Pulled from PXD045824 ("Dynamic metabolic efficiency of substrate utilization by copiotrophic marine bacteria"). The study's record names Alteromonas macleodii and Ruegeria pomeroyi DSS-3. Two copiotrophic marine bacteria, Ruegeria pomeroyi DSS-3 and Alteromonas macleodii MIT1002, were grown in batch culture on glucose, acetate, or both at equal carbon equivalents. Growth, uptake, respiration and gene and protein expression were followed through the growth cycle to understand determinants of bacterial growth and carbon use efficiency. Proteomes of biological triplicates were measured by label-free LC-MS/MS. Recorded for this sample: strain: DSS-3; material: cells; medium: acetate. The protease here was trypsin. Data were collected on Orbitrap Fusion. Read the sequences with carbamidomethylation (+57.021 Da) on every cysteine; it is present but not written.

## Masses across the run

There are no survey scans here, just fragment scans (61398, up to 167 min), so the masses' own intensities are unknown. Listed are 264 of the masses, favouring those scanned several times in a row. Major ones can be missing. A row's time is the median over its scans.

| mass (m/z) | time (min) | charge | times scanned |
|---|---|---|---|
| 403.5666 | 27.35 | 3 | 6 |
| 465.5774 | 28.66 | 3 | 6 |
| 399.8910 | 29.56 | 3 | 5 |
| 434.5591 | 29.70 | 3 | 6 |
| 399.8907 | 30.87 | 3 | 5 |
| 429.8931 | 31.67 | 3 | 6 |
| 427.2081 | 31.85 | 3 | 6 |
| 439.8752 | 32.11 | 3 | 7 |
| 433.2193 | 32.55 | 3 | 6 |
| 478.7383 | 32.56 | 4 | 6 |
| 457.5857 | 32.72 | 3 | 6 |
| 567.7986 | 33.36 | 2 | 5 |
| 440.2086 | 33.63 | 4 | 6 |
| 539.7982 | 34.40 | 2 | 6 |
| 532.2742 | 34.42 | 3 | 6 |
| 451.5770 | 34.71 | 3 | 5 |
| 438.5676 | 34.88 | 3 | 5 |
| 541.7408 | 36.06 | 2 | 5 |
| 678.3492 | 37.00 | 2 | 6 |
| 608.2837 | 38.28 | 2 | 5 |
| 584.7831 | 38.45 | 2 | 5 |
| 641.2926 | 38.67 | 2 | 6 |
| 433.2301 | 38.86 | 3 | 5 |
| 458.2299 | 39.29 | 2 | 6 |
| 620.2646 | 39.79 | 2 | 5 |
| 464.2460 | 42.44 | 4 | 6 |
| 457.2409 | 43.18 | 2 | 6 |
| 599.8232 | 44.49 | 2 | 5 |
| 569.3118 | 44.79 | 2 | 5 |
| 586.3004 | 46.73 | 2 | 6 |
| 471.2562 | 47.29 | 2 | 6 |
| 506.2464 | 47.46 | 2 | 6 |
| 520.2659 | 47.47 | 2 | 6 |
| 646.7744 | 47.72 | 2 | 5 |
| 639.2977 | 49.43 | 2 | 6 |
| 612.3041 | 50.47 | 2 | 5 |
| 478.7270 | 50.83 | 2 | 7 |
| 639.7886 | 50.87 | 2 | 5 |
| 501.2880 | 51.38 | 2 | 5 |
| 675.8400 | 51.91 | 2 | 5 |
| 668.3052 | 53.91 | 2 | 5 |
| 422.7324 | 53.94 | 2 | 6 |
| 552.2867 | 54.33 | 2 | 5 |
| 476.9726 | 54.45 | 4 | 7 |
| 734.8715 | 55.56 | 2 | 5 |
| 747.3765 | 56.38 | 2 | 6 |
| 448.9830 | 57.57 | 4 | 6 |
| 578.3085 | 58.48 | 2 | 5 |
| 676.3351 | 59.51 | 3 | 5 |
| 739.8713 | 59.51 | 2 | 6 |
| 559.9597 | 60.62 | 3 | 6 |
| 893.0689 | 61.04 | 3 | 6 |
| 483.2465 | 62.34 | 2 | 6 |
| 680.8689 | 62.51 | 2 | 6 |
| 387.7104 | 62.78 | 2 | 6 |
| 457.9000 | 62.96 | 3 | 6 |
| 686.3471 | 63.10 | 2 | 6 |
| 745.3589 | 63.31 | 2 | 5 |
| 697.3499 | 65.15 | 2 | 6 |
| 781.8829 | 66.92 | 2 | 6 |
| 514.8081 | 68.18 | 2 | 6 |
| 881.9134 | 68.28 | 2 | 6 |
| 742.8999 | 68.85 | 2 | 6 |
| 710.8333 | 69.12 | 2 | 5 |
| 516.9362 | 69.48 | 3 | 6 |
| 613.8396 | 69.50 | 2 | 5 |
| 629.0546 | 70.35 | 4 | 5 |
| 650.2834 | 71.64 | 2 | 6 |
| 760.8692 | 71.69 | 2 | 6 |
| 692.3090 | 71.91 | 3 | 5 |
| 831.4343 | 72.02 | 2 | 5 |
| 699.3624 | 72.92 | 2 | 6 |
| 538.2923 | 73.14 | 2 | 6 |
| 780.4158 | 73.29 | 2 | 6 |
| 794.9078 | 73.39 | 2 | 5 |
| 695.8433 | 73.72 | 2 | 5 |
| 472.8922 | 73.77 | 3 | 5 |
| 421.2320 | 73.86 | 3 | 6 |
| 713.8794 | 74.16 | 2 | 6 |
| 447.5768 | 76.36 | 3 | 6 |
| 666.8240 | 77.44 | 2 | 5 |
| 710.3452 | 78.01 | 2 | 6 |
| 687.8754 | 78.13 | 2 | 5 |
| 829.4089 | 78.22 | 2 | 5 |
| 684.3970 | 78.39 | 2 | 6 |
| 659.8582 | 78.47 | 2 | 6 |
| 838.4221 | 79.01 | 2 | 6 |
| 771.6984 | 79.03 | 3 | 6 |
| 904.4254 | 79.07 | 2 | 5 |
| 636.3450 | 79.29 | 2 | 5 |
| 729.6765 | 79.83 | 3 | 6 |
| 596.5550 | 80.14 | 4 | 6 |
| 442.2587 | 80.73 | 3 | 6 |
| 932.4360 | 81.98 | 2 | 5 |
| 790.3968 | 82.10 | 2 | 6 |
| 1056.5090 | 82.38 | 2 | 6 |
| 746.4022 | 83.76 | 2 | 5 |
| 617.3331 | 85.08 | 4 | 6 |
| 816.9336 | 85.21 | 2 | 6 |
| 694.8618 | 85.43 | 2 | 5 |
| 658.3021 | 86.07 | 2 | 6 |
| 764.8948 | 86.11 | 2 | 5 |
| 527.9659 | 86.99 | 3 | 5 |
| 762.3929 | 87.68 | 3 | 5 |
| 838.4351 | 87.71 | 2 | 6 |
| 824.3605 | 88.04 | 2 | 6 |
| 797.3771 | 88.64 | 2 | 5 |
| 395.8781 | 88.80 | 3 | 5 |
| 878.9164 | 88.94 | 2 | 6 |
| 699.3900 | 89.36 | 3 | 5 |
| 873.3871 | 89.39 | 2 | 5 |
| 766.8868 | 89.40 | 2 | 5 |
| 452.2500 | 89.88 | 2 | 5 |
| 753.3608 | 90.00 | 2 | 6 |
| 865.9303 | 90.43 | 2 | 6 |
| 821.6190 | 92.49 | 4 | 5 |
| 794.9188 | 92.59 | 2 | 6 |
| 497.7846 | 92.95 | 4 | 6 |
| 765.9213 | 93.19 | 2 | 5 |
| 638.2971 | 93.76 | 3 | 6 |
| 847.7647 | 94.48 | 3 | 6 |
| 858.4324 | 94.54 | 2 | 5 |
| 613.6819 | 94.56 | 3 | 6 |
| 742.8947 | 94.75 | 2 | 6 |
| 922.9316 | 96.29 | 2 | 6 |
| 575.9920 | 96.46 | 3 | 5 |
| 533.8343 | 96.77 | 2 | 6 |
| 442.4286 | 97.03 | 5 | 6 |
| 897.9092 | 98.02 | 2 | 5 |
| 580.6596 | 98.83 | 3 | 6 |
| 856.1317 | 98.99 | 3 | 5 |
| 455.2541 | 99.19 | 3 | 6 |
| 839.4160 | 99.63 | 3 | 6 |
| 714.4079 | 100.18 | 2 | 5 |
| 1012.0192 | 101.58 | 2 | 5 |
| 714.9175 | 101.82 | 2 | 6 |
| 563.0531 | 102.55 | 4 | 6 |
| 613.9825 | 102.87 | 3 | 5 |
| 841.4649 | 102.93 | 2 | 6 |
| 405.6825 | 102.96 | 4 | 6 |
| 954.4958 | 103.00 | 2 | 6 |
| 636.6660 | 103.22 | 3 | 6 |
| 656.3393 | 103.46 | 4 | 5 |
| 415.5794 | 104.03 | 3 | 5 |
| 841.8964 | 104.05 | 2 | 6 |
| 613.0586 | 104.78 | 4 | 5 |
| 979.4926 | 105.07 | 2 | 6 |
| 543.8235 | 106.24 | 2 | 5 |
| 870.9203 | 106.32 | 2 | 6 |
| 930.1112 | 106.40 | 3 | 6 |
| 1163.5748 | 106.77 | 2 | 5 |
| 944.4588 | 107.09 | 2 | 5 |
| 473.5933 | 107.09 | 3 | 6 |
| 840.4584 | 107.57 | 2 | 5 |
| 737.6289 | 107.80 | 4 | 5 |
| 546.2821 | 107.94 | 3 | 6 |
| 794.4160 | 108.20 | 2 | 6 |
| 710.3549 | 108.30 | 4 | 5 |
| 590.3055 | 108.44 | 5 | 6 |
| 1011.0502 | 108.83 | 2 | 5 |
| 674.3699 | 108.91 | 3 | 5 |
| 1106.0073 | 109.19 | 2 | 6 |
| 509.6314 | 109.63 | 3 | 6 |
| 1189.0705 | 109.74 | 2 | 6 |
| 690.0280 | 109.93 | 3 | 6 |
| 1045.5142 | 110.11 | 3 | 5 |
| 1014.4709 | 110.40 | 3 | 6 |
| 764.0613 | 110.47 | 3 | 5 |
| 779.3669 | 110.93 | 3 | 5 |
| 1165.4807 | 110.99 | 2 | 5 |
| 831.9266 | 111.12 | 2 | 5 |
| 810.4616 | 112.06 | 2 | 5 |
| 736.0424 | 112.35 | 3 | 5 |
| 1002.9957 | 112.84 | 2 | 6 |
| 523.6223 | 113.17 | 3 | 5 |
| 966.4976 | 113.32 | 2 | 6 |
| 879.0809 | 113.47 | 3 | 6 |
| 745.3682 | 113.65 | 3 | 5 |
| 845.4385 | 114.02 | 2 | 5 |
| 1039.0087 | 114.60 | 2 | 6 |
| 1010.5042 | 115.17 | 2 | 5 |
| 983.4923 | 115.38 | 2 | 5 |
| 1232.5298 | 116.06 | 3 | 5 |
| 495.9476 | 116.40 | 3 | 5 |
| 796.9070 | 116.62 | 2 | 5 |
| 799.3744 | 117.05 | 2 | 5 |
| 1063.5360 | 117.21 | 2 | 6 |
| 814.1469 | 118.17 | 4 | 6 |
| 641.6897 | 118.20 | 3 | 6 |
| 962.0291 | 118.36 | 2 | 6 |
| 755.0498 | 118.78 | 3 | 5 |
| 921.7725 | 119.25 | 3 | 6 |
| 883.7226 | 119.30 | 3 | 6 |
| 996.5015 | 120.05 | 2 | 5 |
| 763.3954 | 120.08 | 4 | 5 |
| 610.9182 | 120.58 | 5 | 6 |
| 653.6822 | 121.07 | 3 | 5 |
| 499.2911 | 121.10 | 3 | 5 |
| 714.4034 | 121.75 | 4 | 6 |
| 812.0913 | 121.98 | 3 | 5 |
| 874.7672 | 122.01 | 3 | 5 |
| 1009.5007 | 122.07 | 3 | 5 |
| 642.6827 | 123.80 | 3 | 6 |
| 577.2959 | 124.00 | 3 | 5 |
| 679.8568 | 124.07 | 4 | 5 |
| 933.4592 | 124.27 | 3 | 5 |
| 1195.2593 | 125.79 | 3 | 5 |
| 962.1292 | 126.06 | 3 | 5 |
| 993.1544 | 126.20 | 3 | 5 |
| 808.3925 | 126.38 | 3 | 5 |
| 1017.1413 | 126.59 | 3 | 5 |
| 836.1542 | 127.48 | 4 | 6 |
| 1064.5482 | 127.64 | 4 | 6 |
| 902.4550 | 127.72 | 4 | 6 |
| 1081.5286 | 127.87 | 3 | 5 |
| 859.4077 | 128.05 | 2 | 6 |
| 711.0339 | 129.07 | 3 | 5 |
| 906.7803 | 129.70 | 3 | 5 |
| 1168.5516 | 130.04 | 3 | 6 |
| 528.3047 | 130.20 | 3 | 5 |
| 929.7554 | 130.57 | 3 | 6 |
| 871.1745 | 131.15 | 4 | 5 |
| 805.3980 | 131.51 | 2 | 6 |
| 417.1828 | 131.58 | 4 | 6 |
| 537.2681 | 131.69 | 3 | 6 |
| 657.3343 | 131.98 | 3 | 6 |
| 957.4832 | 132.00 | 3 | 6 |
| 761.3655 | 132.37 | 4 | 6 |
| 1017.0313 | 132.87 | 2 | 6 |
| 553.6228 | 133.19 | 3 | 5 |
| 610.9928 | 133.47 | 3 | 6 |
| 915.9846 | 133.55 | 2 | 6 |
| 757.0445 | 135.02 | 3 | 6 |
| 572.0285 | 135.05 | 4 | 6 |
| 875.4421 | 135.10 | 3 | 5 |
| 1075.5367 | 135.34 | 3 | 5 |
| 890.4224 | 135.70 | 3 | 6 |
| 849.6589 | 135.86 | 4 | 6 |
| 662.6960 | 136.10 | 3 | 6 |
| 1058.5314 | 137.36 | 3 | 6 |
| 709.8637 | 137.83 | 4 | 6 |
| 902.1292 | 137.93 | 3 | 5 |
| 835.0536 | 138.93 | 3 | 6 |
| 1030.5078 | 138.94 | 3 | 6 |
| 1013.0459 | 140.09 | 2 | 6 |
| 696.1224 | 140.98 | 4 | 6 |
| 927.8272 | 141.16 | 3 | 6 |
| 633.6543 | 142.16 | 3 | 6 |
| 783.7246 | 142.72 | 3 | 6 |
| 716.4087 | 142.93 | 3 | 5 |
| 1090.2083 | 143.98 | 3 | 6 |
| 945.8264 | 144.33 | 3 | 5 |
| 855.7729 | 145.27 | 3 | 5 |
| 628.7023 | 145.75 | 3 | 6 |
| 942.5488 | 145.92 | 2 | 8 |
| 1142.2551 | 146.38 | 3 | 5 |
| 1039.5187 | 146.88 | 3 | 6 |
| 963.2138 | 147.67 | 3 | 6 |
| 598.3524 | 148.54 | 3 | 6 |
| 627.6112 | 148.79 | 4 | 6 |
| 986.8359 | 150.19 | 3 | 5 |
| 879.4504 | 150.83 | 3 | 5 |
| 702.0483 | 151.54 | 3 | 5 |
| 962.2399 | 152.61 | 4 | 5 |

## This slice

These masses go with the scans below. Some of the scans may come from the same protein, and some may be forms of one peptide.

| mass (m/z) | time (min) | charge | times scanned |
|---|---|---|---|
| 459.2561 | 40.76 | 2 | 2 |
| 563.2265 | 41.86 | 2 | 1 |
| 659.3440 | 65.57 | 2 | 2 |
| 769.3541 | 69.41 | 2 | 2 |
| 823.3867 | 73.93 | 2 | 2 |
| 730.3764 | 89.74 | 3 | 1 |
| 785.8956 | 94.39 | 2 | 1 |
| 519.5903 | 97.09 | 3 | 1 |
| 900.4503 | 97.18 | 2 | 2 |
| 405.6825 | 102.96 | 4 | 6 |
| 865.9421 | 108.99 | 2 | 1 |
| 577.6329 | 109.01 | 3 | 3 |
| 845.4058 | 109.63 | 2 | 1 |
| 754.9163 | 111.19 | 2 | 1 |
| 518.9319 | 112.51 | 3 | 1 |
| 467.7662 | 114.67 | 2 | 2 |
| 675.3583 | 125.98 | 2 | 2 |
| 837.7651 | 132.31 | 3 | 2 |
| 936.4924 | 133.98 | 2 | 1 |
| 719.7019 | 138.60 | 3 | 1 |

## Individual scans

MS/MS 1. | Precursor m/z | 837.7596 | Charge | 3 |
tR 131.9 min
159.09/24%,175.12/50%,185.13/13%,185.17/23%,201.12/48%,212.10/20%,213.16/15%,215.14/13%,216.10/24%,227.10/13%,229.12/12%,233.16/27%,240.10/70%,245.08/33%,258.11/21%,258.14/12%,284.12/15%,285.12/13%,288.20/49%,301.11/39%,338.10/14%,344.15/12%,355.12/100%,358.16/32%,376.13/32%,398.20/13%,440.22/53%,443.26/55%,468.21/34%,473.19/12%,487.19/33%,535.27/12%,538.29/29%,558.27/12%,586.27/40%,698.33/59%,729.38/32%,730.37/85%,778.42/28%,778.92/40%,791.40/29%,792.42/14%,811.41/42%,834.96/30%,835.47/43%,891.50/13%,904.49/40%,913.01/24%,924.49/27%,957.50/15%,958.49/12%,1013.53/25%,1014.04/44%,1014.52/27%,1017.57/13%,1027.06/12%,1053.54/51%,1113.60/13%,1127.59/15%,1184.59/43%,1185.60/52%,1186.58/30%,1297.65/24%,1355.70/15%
Fragment annotation:
443.26 y4
791.40 y7 +FNS
904.49 y8 +I
1017.57 y9 +I
1355.70 y12 +SNH
778.42 y14++ +SL
834.96 y15++ +L
891.50 y16++ +I
1013.53 y18++ +DE
1127.59 y20++ +DI
258.11 b2 +EQ
258.14 y2-NH3
240.10 b2-H2O
355.12 b3-H2O
468.21 b4-H2O
344.15 int(DID)
358.16 int(IDE)
473.19 int(DIDE)
778.92 y14++ M+1
1014.04 y18++ M+1
Rank 1: EQDIDEILSLSNHIIFNSPAQK - high
From: Carboxynorspermidine/carboxyspermidine decarboxylase (nspC, Q5LVU5)
Probable second peptide in the scan: NTCLMELLYATGMR (2+), giving y1 175.12, b2 216.10, b3 376.13, y5 535.27, y6 698.33, y7 811.41, y8 924.49, y9 1053.54, y10 1184.59

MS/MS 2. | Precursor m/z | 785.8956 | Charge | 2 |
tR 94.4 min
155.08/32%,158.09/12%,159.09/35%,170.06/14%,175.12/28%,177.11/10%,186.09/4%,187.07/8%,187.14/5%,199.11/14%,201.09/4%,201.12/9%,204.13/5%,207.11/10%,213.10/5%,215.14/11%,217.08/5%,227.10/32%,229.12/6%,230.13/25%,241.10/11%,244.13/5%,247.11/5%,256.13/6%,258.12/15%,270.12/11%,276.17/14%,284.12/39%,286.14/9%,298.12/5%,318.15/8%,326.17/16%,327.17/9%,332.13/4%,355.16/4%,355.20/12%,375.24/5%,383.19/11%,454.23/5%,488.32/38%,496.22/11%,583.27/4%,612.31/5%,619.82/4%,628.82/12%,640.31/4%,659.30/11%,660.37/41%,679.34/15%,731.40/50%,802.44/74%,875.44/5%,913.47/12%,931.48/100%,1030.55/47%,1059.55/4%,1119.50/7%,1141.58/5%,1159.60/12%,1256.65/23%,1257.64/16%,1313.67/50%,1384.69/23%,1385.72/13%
Fragment annotation:
175.12 y1 +R
276.17 y2 +T
375.24 y3 +V
488.32 y4 +L
660.37 y6 +GD
731.40 y7 +A
802.44 y8 +A
931.48 y9 +E
1030.55 y10 +V
1159.60 y11 +E
1256.65 y12 +P
628.82 y12++
1313.67 y13 +G
1384.69 y14 +A
258.12 b2 +WA
640.31 b6
158.09 y1-NH3
913.47 y9-H2O
1141.58 y11-H2O
619.82 y12-H2O++
230.13 a2
612.31 a6
155.08 int(GP)
199.11 int(PE-CO)
201.09 int(EA)
201.12 int(VT)
227.10 int(PE)
229.12 int(EV)
284.12 int(GPE)
286.14 int(GDL)
326.17 int(PEV)
355.16 int(AGPE)
383.19 int(GPEV)
159.09 imm. W
Rank 1: WAGPEVEAAGDLVTR - very high
From: Anhydro-N-acetylmuramic acid kinase (anmK, Q5LQK6)

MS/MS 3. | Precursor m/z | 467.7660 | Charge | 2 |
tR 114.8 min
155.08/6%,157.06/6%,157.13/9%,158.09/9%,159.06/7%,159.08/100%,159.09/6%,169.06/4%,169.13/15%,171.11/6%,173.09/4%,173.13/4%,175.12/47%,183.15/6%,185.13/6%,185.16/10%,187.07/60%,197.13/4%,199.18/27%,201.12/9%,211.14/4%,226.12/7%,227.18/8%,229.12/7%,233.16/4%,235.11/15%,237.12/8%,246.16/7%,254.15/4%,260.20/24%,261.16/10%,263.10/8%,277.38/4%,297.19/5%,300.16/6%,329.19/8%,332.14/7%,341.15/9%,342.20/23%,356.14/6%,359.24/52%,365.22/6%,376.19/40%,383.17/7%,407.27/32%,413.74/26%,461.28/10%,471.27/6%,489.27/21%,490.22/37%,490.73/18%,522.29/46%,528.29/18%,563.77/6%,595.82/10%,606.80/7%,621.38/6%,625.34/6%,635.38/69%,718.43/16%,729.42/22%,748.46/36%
Fragment annotation:
260.20 y2 +LK
407.27 y3 +F
522.29 y4 +D
635.38 y5 +I
748.46 y6 +L
187.07 b2 +DA
300.16 b3 +L
169.06 b2-H2O
159.08 a2
342.20 int(LID)
376.19 int(IDF)
489.27 int(LIDF)
Rank 1: DALIDFLK - very high
From: Carboxynorspermidine/carboxyspermidine decarboxylase (nspC, Q5LVU5)

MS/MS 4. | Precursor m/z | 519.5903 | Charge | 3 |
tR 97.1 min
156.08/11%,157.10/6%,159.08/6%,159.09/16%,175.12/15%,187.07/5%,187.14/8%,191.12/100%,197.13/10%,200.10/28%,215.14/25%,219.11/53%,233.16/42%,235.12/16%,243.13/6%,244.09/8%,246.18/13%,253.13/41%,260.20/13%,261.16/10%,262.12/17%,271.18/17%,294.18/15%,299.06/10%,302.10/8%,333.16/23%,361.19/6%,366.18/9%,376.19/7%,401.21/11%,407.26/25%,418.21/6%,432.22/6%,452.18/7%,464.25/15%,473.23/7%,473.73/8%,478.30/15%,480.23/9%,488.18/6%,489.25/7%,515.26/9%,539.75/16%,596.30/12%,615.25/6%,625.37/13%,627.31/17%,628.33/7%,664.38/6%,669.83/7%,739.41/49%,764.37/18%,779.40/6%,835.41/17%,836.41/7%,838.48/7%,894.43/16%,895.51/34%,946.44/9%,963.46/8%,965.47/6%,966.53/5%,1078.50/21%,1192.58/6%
Fragment annotation:
246.18 y2 +VK
464.25 y4 +SM
627.31 y5 +Y
764.37 y6 +H
835.41 y7 +A
418.21 y7++
963.46 y8 +Q
1078.50 y9 +D
539.75 y9++
596.30 y10++ +L
669.83 y11++ +F
219.11 b2 +FA
366.18 b3 +F
946.44 y8-NH3
473.23 y8-H2O++
473.73 y8-NH3++
191.12 a2
376.19 int(FLD)
452.18 int(DQAH)
Rank 1: FAFLDQAHYSMVK - very high
From: Carboxynorspermidine/carboxyspermidine decarboxylase (nspC, Q5LVU5)

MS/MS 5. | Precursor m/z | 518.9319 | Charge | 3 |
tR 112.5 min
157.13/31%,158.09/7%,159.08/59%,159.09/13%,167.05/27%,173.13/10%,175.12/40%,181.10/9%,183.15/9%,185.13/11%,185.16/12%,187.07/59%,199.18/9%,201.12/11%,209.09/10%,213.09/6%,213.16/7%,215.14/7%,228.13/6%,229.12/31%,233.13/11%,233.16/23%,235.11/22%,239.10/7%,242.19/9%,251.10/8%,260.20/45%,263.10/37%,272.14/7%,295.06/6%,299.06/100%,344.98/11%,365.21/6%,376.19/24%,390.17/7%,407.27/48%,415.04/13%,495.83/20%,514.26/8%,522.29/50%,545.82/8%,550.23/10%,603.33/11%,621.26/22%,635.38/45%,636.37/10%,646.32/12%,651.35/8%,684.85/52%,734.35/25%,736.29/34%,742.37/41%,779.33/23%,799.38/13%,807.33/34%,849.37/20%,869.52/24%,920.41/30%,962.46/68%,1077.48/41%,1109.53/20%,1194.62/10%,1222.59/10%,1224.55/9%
Relative to scan 3, the neutral mass is about 620.26 Da heavier. Recurring here: scan 3's y2, y3, y4 and y5. Shifted by that mass: scan 3's b2 to 807.33 (b7 here), b3 to 920.41 (b8 here).
Fragment annotation:
260.20 y2 +LK
407.27 y3 +F
522.29 y4 +D
635.38 y5 +I
545.82 y9++
603.33 y10++ +D
684.85 y11++ +Y
742.37 y12++ +D
187.07 b2 +AD
621.26 b5 +YDR
736.29 b6 +D
807.33 b7 +A
920.41 b8 +L
242.19 y2-H2O
159.08 a2
779.33 a7
376.19 int(IDF)
550.23 int(DYDR)
Rank 1: ADYDRDALIDFLK - very high
From: Carboxynorspermidine/carboxyspermidine decarboxylase (nspC, Q5LVU5)

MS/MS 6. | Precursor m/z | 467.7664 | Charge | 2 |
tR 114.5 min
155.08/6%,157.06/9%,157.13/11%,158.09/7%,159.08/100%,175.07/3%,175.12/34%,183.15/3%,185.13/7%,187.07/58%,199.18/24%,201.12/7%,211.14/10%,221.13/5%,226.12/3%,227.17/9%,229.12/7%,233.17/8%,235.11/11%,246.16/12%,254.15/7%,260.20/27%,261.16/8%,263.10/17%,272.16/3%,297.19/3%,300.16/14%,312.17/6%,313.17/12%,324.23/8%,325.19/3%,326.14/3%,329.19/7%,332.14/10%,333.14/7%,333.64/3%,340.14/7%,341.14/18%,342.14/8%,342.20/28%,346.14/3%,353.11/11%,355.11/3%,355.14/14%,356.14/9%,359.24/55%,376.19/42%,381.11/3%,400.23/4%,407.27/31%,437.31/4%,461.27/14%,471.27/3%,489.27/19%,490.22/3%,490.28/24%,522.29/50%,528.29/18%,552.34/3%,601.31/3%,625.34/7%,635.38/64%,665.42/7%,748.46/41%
The same precursor as scan 3 and at about the same time. Recurring here: scan 3's b2, b3, y2, y3, y4, y5 and y6.
Fragment annotation:
260.20 y2 +LK
407.27 y3 +F
522.29 y4 +D
635.38 y5 +I
748.46 y6 +L
187.07 b2 +DA
300.16 b3 +L
159.08 a2
272.16 a3
157.13 int(AL-CO)
185.13 int(AL)
199.18 int(LI-CO)
201.12 int(ID-CO)
227.17 int(LI)
229.12 int(ID)
233.17 int(FL-CO)
235.11 int(DF-CO)
261.16 int(FL)
263.10 int(DF)
342.20 int(LID)
376.19 int(IDF)
489.27 int(LIDF)
Rank 1: DALIDFLK - very high
From: Carboxynorspermidine/carboxyspermidine decarboxylase (nspC, Q5LVU5)

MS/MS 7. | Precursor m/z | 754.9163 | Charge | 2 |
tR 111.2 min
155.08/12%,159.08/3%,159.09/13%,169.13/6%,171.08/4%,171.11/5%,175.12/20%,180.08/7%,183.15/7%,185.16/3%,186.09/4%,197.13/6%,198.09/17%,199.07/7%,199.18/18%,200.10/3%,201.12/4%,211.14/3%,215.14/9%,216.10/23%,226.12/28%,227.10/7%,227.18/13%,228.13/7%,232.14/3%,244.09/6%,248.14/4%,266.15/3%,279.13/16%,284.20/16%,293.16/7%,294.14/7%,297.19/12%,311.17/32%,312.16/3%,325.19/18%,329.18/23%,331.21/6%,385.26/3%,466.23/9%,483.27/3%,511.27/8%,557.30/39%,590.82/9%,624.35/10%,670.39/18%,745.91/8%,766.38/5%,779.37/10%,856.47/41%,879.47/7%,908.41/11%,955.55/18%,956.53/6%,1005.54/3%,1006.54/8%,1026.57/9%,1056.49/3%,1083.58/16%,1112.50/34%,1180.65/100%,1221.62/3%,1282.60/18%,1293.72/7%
Fragment annotation:
175.12 y1 +R
232.14 y2 +G
331.21 y3 +V
557.30 y5 +PE
670.39 y6 +L
856.47 y7 +W
955.55 y8 +V
1026.57 y9 +A
1083.58 y10 +G
1180.65 y11 +P
590.82 y11++
1293.72 y12 +L
216.10 b2 +QS
329.18 b3 +L
198.09 b2-H2O
199.07 b2-NH3
311.17 b3-H2O
312.16 b3-NH3
466.23 b5-NH3
745.91 p-H2O++
155.08 int(PG)
171.11 int(AV)
183.15 int(LP-CO)
201.12 int(SL)
211.14 int(LP)
226.12 int(PGA)
227.10 int(PE)
228.13 int(GAV)
325.19 int(PGAV)
511.27 int(PGAVW)
624.35 int(PGAVWL)
159.09 imm. W
Rank 1: QSLPGAVWLPEVGR - very high
From: Rhodanese domain-containing protein (SPO1522, Q5LT92)

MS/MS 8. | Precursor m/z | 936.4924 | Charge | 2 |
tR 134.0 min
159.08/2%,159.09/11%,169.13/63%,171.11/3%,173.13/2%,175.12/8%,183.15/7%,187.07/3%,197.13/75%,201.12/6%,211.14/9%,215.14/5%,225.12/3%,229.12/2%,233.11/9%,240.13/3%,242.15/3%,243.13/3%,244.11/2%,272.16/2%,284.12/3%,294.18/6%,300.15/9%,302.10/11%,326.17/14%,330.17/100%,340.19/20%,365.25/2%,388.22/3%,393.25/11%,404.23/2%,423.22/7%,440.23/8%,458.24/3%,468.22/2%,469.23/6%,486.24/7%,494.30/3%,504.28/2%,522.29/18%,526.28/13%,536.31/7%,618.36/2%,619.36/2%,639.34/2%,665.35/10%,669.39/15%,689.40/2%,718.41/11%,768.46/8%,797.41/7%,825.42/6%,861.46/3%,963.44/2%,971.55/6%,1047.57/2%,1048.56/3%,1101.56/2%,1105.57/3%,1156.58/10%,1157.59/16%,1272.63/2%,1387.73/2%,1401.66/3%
Fragment annotation:
233.11 y2 +VD
330.17 y3 +P
526.28 y5 +PV
1047.57 y10
243.13 b2 +EL
300.15 b3 +G
486.24 b4 +W
825.42 b7 +PLE
225.12 b2-H2O
468.22 b4-H2O
215.14 a2
272.16 a3
458.24 a4
797.41 a7
294.18 int(PVP)
326.17 int(EPV)
340.19 int(PLE)
393.25 int(PVPV)
423.22 int(PVEP)
522.29 int(PVEPV)
536.31 int(PLEPV)
665.35 int(PLEPVE)
159.09 imm. W
Rank 1: ELGWPLEPVEPVPVPVD - high
From: Rhodanese domain-containing protein (SPO1522, Q5LT92)
Probable second peptide in the scan: DADYAPVYTDTLSLDMGTIVPAISGPK (3+), giving b2 187.07, b3 302.10, y4 388.22, y7 669.39, y8 768.46

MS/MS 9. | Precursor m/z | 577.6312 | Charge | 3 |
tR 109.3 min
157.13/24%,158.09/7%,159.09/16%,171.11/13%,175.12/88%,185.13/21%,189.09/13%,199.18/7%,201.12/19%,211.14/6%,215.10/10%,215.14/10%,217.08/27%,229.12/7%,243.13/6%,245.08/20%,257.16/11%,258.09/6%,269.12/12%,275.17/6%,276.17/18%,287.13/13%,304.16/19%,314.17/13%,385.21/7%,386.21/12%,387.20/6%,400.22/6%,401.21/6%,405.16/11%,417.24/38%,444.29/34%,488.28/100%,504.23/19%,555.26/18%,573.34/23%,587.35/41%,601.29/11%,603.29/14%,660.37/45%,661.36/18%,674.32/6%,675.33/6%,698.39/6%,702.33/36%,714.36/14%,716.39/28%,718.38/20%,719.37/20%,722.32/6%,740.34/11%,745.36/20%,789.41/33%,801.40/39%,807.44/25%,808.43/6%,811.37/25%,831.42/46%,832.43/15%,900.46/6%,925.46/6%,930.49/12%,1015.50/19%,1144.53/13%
Fragment annotation:
175.12 y1 +R
304.16 y2 +E
417.24 y3 +I
488.28 y4 +A
587.35 y5 +V
716.39 y6 +E
831.42 y7 +D
930.49 y8 +V
555.26 b5
702.33 b6 +F
801.40 b7 +V
900.46 b8 +V
1015.50 b9 +D
1144.53 b10 +E
158.09 y1-NH3
287.13 y2-NH3
400.22 y3-NH3
698.39 y6-H2O
157.13 int(AI-CO)
171.11 int(VA)
185.13 int(AI)
201.12 int(EV-CO)
215.10 int(VD)
215.14 int(IE-CO)
217.08 int(DE-CO)
229.12 int(EV)
243.13 int(IE)
245.08 int(DE)
258.09 int(PC)
314.17 int(VVD)
405.16 int(PCF)
Rank 1: VPTPCFVVDEVAIER - very high
From: Carboxynorspermidine/carboxyspermidine decarboxylase (nspC, Q5LVU5)
Probable second peptide in the scan: TEWHSVAIFSEGLVR (3+), giving y4 444.29, y5 573.34, y6 660.37, b6 740.34, y7 807.44

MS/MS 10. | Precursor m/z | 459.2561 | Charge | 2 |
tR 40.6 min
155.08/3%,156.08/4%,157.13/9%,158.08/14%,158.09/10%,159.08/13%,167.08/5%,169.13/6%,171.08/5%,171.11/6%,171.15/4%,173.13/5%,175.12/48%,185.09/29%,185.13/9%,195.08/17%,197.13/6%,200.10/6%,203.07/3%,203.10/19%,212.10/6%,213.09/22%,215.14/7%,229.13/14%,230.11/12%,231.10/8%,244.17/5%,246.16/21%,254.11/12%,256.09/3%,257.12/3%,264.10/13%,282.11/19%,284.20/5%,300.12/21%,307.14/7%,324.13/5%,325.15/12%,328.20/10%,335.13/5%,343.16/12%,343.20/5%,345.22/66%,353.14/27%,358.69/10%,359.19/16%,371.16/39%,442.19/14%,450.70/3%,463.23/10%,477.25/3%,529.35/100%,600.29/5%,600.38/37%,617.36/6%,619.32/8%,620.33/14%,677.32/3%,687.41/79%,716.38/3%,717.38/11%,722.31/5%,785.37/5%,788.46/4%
Fragment annotation:
175.12 y1 +R
246.16 y2 +A
345.22 y3 +V
529.35 y5 +AI
600.38 y6 +A
687.41 y7 +S
788.46 y8 +T
231.10 b2 +ET
158.09 y1-NH3
229.13 y2-NH3
328.20 y3-NH3
213.09 b2-H2O
300.12 b3-H2O
371.16 b4-H2O
442.19 b5-H2O
203.10 a2
157.13 int(AI-CO)
159.08 int(SA)
171.11 int(VA)
185.13 int(AI)
212.10 int(SAA-H2O)
230.11 int(SAA)
284.20 int(AIV)
343.20 int(SAAI)
Rank 1: ETSAAIVAR - very high
From: Rhodanese domain-containing protein (SPO1522, Q5LT92)

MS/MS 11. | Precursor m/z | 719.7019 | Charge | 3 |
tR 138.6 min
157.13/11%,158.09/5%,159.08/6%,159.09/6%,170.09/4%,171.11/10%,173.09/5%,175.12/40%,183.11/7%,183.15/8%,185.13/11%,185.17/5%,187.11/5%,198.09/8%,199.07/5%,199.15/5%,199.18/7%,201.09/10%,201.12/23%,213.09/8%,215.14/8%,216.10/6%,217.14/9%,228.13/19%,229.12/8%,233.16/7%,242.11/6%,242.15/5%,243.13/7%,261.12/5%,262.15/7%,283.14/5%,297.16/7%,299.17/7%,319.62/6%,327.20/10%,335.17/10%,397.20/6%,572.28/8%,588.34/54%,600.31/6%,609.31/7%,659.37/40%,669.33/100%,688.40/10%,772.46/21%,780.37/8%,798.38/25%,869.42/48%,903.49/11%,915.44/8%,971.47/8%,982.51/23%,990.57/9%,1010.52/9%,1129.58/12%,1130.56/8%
Fragment annotation:
175.12 y1 +R
262.15 y2 +S
572.28 y4 +YF
669.33 y5 +P
335.17 y5++
798.38 y6 +E
869.42 y7 +A
982.51 y8 +L
1129.58 y9 +F
216.10 b3 +GGT
915.44 b10
158.09 y1-NH3
780.37 y6-H2O
198.09 b3-H2O
297.16 b4-H2O
1010.52 b11-H2O
157.13 int(AL-CO)
159.08 int(GT)
173.09 int(AE-CO)
183.11 int(TV-H2O)
185.13 int(AL)
201.09 int(AE)
201.12 int(TV)
215.14 int(LE-CO)
229.12 int(VE)
242.15 int(GAL)
243.13 int(LE)
261.12 int(PY)
Rank 1: GGTVETGALELFLAEPYFSR - very high
From: Anhydro-N-acetylmuramic acid kinase (anmK, Q5LQK6)
Probable second peptide in the scan: LNAFTAMYNDLMLAPSGLSK (3+), giving b2 228.13, b3 299.17, y6 588.34, y7 659.37, y8 772.46, y9 903.49

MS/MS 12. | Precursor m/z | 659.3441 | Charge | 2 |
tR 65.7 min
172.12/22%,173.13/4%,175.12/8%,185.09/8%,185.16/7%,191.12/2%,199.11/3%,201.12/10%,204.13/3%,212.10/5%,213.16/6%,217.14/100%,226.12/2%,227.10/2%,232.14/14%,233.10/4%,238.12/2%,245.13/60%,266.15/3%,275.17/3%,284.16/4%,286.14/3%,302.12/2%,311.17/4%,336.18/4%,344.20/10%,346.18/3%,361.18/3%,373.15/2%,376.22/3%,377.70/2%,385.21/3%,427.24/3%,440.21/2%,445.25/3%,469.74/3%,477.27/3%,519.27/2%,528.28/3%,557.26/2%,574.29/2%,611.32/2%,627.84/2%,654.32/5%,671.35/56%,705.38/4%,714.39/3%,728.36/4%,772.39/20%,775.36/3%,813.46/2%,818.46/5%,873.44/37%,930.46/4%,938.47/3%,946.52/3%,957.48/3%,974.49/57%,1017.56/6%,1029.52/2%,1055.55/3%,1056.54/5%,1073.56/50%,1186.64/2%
Fragment annotation:
175.12 y1 +R
232.14 y2 +G
361.18 y3 +E
574.29 y5 +NV
671.35 y6 +P
336.18 y6++
772.39 y7 +T
873.44 y8 +T
974.49 y9 +T
1073.56 y10 +V
1186.64 y11 +I
245.13 b2 +MI
344.20 b3 +V
445.25 b4 +T
557.26 y5-NH3
654.32 y6-NH3
377.70 y7-H2O++
1055.55 y10-H2O
427.24 b4-H2O
528.28 b5-H2O
217.14 a2
173.13 int(VT-CO)
185.16 int(IV-CO)
199.11 int(TP)
201.12 int(VT)
212.10 int(PN)
213.16 int(IV)
286.14 int(VEG)
311.17 int(PNV)
440.21 int(PNVE)
Rank 1: MIVTTTPNVEGR - very high
From: UPF0145 protein SPO2021 (SPO2021, Q5LRV2)

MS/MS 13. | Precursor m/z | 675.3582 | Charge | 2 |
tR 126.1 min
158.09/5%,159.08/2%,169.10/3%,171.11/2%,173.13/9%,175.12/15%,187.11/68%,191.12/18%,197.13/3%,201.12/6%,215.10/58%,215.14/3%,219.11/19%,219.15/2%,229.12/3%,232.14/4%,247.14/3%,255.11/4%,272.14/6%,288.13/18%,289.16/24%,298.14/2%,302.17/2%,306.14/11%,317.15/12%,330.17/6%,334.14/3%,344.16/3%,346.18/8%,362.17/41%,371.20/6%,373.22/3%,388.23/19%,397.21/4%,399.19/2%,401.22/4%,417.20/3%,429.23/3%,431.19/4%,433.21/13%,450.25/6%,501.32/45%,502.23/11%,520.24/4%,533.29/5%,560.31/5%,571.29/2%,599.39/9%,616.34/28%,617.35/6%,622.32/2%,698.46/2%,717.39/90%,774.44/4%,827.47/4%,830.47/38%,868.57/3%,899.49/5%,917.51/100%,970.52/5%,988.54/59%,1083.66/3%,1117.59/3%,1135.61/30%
Fragment annotation:
175.12 y1 +R
232.14 y2 +G
289.16 y3 +G
388.23 y4 +V
501.32 y5 +I
616.34 y6 +D
717.39 y7 +T
830.47 y8 +I
917.51 y9 +S
988.54 y10 +A
1135.61 y11 +F
215.10 b2 +DV
362.17 b3 +F
433.21 b4 +A
520.24 b5 +S
158.09 y1-NH3
272.14 y3-NH3
371.20 y4-NH3
899.49 y9-H2O
450.25 y9-H2O++
970.52 y10-H2O
344.16 b3-H2O
502.23 b5-H2O
187.11 a2
159.08 int(AS)
173.13 int(SI-CO)
191.12 int(FA-CO)
197.13 int(IT-H2O)
201.12 int(SI)
215.14 int(IT)
219.11 int(FA)
219.15 int(VF-CO)
229.12 int(DI)
247.14 int(VF)
288.13 int(FAS-H2O)
302.17 int(SIT)
306.14 int(FAS)
330.17 int(ITD)
417.20 int(SITD)
429.23 int(TDIV)
Rank 1: DVFASITDIVGGR - very high
From: UPF0145 protein SPO2021 (SPO2021, Q5LRV2)

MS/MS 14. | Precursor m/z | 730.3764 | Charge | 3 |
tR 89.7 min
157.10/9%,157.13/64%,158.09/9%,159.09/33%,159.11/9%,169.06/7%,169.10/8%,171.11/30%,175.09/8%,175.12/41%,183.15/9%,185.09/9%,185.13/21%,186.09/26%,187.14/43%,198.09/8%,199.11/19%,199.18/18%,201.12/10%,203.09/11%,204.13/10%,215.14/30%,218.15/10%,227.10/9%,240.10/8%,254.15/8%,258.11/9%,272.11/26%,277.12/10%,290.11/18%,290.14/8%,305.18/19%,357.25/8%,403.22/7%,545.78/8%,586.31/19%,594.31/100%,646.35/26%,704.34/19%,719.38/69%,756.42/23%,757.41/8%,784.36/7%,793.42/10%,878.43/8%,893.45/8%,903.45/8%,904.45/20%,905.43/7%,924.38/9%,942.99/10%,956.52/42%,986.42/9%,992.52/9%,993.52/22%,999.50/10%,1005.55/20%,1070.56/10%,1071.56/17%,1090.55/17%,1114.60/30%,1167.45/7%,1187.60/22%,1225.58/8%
Fragment annotation: none made
Rank 1: unknown

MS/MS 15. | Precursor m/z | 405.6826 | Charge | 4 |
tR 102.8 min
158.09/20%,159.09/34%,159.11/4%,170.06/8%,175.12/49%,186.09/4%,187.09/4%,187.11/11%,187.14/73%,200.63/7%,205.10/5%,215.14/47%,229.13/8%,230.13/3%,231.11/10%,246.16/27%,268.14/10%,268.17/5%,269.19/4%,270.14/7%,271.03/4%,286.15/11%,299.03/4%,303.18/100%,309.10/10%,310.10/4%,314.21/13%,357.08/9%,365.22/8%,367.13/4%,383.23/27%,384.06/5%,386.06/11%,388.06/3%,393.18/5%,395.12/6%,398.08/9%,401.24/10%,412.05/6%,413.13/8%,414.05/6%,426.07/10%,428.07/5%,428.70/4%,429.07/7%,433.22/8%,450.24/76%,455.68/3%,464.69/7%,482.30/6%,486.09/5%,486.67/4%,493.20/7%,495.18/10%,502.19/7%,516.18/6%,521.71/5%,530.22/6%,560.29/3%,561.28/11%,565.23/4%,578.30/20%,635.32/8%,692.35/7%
Fragment annotation: none made
Rank 1: unidentified

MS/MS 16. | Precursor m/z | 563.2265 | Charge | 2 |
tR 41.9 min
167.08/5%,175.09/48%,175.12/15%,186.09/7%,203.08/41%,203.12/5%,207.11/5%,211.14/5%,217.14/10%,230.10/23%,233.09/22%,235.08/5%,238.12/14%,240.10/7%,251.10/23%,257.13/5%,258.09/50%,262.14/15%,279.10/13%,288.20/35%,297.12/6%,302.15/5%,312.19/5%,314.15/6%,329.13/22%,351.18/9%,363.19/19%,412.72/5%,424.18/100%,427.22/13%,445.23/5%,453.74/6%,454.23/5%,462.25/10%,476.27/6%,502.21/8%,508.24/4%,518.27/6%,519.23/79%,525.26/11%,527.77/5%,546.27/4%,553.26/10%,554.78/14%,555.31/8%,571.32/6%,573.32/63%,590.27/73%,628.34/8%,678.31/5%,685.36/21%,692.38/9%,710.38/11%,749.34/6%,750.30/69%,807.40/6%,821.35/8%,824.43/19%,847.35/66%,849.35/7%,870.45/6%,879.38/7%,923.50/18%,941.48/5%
Fragment annotation:
175.12 y1 +R
519.23 y4 +PCS
590.27 y5 +A
750.30 y6 +C
847.35 y7 +P
424.18 y7++
279.10 b2 +YD
502.21 y4-NH3
251.10 a2
329.13 int(PCA)
Rank 1: YDPCAPCSR - very high
From: Carboxynorspermidine/carboxyspermidine decarboxylase (nspC, Q5LVU5)
Probable second peptide in the scan: AMVNHPLTDK (2+), giving b2 203.08, y2 262.14, b3 302.15, y3 363.19, y4 476.27, b5 553.26, y5 573.32, y6 710.38, y7 824.43, y8 923.50

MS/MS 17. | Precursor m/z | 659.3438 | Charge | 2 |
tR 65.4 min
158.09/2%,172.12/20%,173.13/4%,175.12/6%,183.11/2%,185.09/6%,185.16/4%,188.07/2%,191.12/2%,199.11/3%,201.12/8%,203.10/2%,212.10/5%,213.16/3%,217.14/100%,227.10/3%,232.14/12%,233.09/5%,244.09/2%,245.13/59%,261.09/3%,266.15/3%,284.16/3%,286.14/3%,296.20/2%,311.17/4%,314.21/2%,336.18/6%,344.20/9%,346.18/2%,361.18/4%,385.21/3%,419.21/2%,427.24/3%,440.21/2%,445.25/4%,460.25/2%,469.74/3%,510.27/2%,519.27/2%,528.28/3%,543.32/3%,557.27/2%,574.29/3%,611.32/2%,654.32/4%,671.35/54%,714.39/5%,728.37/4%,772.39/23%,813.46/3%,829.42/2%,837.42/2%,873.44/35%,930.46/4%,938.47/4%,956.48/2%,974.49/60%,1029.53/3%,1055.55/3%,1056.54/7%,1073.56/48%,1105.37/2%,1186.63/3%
Same precursor as scan 12 and at about the same time. Shared peaks include that scan's y5, y6, y6++, y7, y8, y9, y10 and y11.
Fragment annotation:
175.12 y1 +R
232.14 y2 +G
361.18 y3 +E
460.25 y4 +V
574.29 y5 +N
671.35 y6 +P
336.18 y6++
772.39 y7 +T
873.44 y8 +T
974.49 y9 +T
1073.56 y10 +V
1186.63 y11 +I
245.13 b2 +MI
344.20 b3 +V
445.25 b4 +T
158.09 y1-NH3
557.27 y5-NH3
654.32 y6-NH3
956.48 y9-H2O
1055.55 y10-H2O
427.24 b4-H2O
528.28 b5-H2O
217.14 a2
173.13 int(VT-CO)
183.11 int(VT-H2O)
185.09 int(TT-H2O)
185.16 int(IV-CO)
199.11 int(TP)
201.12 int(VT)
203.10 int(TT)
212.10 int(PN)
213.16 int(IV)
286.14 int(VEG)
296.20 int(IVT-H2O)
311.17 int(PNV)
314.21 int(IVT)
440.21 int(PNVE)
Rank 1: MIVTTTPNVEGR - very high
From: UPF0145 protein SPO2021 (SPO2021, Q5LRV2)

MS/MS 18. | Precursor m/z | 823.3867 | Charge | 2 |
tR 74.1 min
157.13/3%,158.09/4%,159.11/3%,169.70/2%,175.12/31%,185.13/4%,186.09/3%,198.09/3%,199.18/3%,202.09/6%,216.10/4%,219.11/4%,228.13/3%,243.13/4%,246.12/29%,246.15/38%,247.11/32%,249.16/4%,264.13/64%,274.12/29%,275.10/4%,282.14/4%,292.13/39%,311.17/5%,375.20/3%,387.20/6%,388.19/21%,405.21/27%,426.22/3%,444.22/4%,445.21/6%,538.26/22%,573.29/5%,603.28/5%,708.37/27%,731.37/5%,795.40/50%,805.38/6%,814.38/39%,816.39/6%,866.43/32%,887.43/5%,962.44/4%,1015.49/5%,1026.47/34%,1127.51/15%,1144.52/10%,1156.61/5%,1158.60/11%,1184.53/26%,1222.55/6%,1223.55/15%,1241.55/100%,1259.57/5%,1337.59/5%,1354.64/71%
Fragment annotation:
175.12 y1 +R
246.15 y2 +A
375.20 y3 +E
538.26 y4 +Y
708.37 y6 +GI
795.40 y7 +S
866.43 y8 +A
1026.47 y9 +C
1127.51 y10 +T
1184.53 y11 +G
1241.55 y12 +G
1354.64 y13 +L
292.13 b2 +QY
405.21 b3 +L
158.09 y1-NH3
1223.55 y12-H2O
1337.59 y13-NH3
274.12 b2-H2O
275.10 b2-NH3
387.20 b3-H2O
388.19 b3-NH3
444.22 b4-H2O
445.21 b4-NH3
603.28 b6-NH3
264.13 a2
814.38 p-H2O++
198.09 int(GGT-H2O)
216.10 int(GGT)
228.13 int(LGG)
Rank 1: QYLGGTCASGIYEAR - very high
From: Carboxynorspermidine/carboxyspermidine decarboxylase (nspC, Q5LVU5)

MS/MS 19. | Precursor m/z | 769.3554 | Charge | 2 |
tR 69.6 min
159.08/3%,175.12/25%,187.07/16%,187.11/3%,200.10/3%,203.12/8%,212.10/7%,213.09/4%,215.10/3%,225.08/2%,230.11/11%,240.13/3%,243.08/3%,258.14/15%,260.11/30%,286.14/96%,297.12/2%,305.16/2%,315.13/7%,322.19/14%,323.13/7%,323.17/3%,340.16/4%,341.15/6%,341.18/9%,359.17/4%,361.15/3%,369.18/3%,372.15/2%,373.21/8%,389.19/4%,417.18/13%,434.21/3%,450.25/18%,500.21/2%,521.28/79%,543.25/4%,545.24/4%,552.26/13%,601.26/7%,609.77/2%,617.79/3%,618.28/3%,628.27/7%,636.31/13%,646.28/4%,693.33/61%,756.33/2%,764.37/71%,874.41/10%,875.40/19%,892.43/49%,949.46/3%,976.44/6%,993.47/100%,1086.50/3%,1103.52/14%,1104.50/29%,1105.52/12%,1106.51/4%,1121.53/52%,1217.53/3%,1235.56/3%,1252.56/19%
Fragment annotation:
175.12 y1 +R
322.19 y2 +F
450.25 y4 +GA
521.28 y5 +A
636.31 y6 +D
693.33 y7 +G
764.37 y8 +A
892.43 y9 +Q
993.47 y10 +T
1121.53 y11 +Q
1252.56 y12 +M
187.07 b2 +AD
286.14 b3 +V
417.18 b4 +M
545.24 b5 +Q
646.28 b6 +T
305.16 y2-NH3
874.41 y9-H2O
875.40 y9-NH3
976.44 y10-NH3
1103.52 y11-H2O
1104.50 y11-NH3
552.26 y11-H2O++
617.79 y12-H2O++
618.28 y12-NH3++
628.27 b6-H2O
756.33 b7-H2O
159.08 a2
258.14 a3
389.19 a4
187.11 int(DV-CO)
200.10 int(QA)
212.10 int(QT-H2O)
215.10 int(DV)
230.11 int(QT)
260.11 int(MQ)
315.13 int(AGDA)
359.17 int(VMQ)
361.15 int(MQT)
372.15 int(QAGD)
Rank 1: ADVMQTQAGDAGAFR - very high
From: Carboxynorspermidine/carboxyspermidine decarboxylase (nspC, Q5LVU5)

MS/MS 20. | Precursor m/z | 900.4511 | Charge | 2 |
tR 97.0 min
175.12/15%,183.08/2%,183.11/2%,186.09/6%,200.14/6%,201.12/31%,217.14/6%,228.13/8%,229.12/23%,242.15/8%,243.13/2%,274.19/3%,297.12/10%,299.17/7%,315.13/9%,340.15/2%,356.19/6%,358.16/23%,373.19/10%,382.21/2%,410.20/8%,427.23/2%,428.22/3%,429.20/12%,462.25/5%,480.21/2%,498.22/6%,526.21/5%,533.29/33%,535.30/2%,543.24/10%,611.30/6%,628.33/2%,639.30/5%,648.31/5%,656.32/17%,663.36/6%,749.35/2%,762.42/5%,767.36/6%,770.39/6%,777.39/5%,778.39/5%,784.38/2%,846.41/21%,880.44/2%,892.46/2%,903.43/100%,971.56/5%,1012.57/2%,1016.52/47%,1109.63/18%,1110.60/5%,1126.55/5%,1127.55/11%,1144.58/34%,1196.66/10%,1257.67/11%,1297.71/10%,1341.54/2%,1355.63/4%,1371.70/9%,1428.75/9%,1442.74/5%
Fragment annotation:
175.12 y1 +R
274.19 y2 +V
462.25 y4 +GM
533.29 y5 +A
648.31 y6 +D
749.35 y7 +T
846.41 y8 +P
903.43 y9 +G
1016.52 y10 +I
1144.58 y11 +Q
1257.67 y12 +L
1371.70 y13 +N
1442.74 y14 +A
229.12 b2 +DI
358.16 b3 +E
429.20 b4 +A
543.24 b5 +N
656.32 b6 +L
784.38 b7 +Q
1127.55 y11-NH3
777.39 y15-H2O++
340.15 b3-H2O
526.21 b5-NH3
639.30 b6-NH3
767.36 b7-NH3
880.44 b8-NH3
201.12 a2
628.33 a6
186.09 int(AN)
200.14 int(NL-CO)
228.13 int(NL)
242.15 int(LQ)
243.13 int(IE)
297.12 int(EAN-H2O)
299.17 int(ANL)
315.13 int(EAN)
356.19 int(NLQ)
427.23 int(ANLQ)
428.22 int(IEAN)
Rank 1: DIEANLQIGPTDAGMVR - very high
From: Uncharacterized protein (HW564_14275, A0A850LJM0)

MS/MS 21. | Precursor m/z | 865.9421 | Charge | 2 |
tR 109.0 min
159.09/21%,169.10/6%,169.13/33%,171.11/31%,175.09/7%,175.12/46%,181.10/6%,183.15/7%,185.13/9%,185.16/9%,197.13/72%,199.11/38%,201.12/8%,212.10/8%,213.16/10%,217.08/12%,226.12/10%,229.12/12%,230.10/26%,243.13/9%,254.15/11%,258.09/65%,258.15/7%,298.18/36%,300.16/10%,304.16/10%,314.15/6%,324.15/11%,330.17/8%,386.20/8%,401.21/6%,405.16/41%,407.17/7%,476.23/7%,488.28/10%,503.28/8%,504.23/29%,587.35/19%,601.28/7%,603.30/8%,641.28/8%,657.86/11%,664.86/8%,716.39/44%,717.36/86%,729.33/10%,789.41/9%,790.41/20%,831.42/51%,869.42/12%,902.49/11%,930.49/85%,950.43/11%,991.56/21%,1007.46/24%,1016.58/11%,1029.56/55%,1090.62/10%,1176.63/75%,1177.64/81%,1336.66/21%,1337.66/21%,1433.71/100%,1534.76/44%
Same neutral mass as scan 9, at another charge and at about the same time. Shared peaks include scan 9's y1, y2, y4, y5, y6, y7 and y8.
Fragment annotation:
175.12 y1 +R
304.16 y2 +E
488.28 y4 +AI
587.35 y5 +V
716.39 y6 +E
831.42 y7 +D
930.49 y8 +V
1029.56 y9 +V
1176.63 y10 +F
1336.66 y11 +C
1433.71 y12 +P
717.36 y12++
1534.76 y13 +T
197.13 b2 +VP
298.18 b3 +T
169.13 a2
171.11 int(VA)
181.10 int(PT-H2O)
185.13 int(AI)
199.11 int(PT)
201.12 int(EV-CO)
229.12 int(EV)
230.10 int(PC-CO)
243.13 int(IE)
258.09 int(PC)
300.16 int(EVA)
405.16 int(PCF)
504.23 int(PCFV)
603.30 int(PCFVV)
1337.66 y11 M+1
Rank 1: VPTPCFVVDEVAIER - very high
From: Carboxynorspermidine/carboxyspermidine decarboxylase (nspC, Q5LVU5)

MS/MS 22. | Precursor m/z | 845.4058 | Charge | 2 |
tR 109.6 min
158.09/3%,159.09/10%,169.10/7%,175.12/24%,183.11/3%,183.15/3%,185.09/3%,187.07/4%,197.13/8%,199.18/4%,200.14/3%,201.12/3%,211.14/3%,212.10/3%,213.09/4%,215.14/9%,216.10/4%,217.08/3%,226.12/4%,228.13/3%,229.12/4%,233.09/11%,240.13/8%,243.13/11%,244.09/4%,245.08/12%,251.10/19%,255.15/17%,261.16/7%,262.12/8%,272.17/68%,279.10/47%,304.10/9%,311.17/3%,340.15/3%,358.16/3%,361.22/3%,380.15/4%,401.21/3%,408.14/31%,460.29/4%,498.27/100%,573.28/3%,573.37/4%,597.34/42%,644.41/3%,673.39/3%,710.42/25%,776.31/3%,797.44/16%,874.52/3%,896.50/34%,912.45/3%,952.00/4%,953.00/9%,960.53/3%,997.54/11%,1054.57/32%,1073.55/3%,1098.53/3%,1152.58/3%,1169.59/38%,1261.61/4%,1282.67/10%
Fragment annotation:
175.12 y1 +R
272.17 y2 +P
401.21 y3 +E
498.27 y4 +P
597.34 y5 +V
710.42 y6 +L
896.50 y7 +W
997.54 y8 +T
1054.57 y9 +G
1169.59 y10 +D
1282.67 y11 +L
279.10 b2 +YD
408.14 b3 +E
158.09 y1-NH3
255.15 y2-NH3
776.31 b7-H2O
251.10 a2
380.15 a3
197.13 int(VP)
201.12 int(LD-CO)
215.14 int(EL-CO)
217.08 int(DE-CO)
229.12 int(LD)
243.13 int(EL)
245.08 int(DE)
340.15 int(DEL-H2O)
358.16 int(DEL)
159.09 imm. W
Rank 1: YDELDGTWLVPEPR - very high
From: Rhodanese domain-containing protein (SPO1522, Q5LT92)

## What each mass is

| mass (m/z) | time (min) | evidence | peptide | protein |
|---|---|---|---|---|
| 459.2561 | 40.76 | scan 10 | ETSAAIVAR | Rhodanese domain-containing protein (Q5LT92) |
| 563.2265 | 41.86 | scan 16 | YDPCAPCSR | nspC |
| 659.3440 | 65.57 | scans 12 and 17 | MIVTTTPNVEGR | SPO2021 |
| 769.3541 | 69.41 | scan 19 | ADVMQTQAGDAGAFR | nspC |
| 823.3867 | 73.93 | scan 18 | QYLGGTCASGIYEAR | nspC |
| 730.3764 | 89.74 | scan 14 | unlabelled | - |
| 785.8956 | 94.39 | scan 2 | WAGPEVEAAGDLVTR | anmK |
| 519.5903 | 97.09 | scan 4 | FAFLDQAHYSMVK | nspC |
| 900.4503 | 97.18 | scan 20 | DIEANLQIGPTDAGMVR | Uncharacterized protein (A0A850LJM0) |
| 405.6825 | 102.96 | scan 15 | unlabelled | - |
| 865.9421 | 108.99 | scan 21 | VPTPCFVVDEVAIER | nspC |
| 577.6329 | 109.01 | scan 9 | VPTPCFVVDEVAIER | nspC |
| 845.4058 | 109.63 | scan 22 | YDELDGTWLVPEPR | Rhodanese domain-containing protein (Q5LT92) |
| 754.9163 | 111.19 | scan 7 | QSLPGAVWLPEVGR | Rhodanese domain-containing protein (Q5LT92) |
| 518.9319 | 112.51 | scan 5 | ADYDRDALIDFLK | nspC |
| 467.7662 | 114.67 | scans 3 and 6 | DALIDFLK | nspC |
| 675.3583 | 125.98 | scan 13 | DVFASITDIVGGR | SPO2021 |
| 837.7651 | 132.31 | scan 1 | EQDIDEILSLSNHIIFNSPAQK | nspC |
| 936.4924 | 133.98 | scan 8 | ELGWPLEPVEPVPVPVD | Rhodanese domain-containing protein (Q5LT92) |
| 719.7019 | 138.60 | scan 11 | GGTVETGALELFLAEPYFSR | anmK |

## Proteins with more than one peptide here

- Scans 1, 3, 4, 5, 6, 9, 16, 18, 19 and 21: 8 peptides of Carboxynorspermidine/carboxyspermidine decarboxylase (nspC, Q5LVU5). These scans cover residues 2-16, 23-37, 71-85, 104-125, 155-163, 227-239 and 339-351 of its 389 residues.
- Scans 2 and 11: 2 peptides of Anhydro-N-acetylmuramic acid kinase (anmK, Q5LQK6). These scans cover residues 53-67 and 211-230 of its 360 residues.
- Scans 7, 8, 10 and 22: 4 peptides of Rhodanese domain-containing protein (SPO1522, Q5LT92). These scans cover residues 22-30, 87-114 and 179-195 of its 195 residues.
- Scans 12, 13 and 17: 2 peptides of UPF0145 protein SPO2021 (SPO2021, Q5LRV2). These scans cover residues 1-12 and 34-46 of its 104 residues.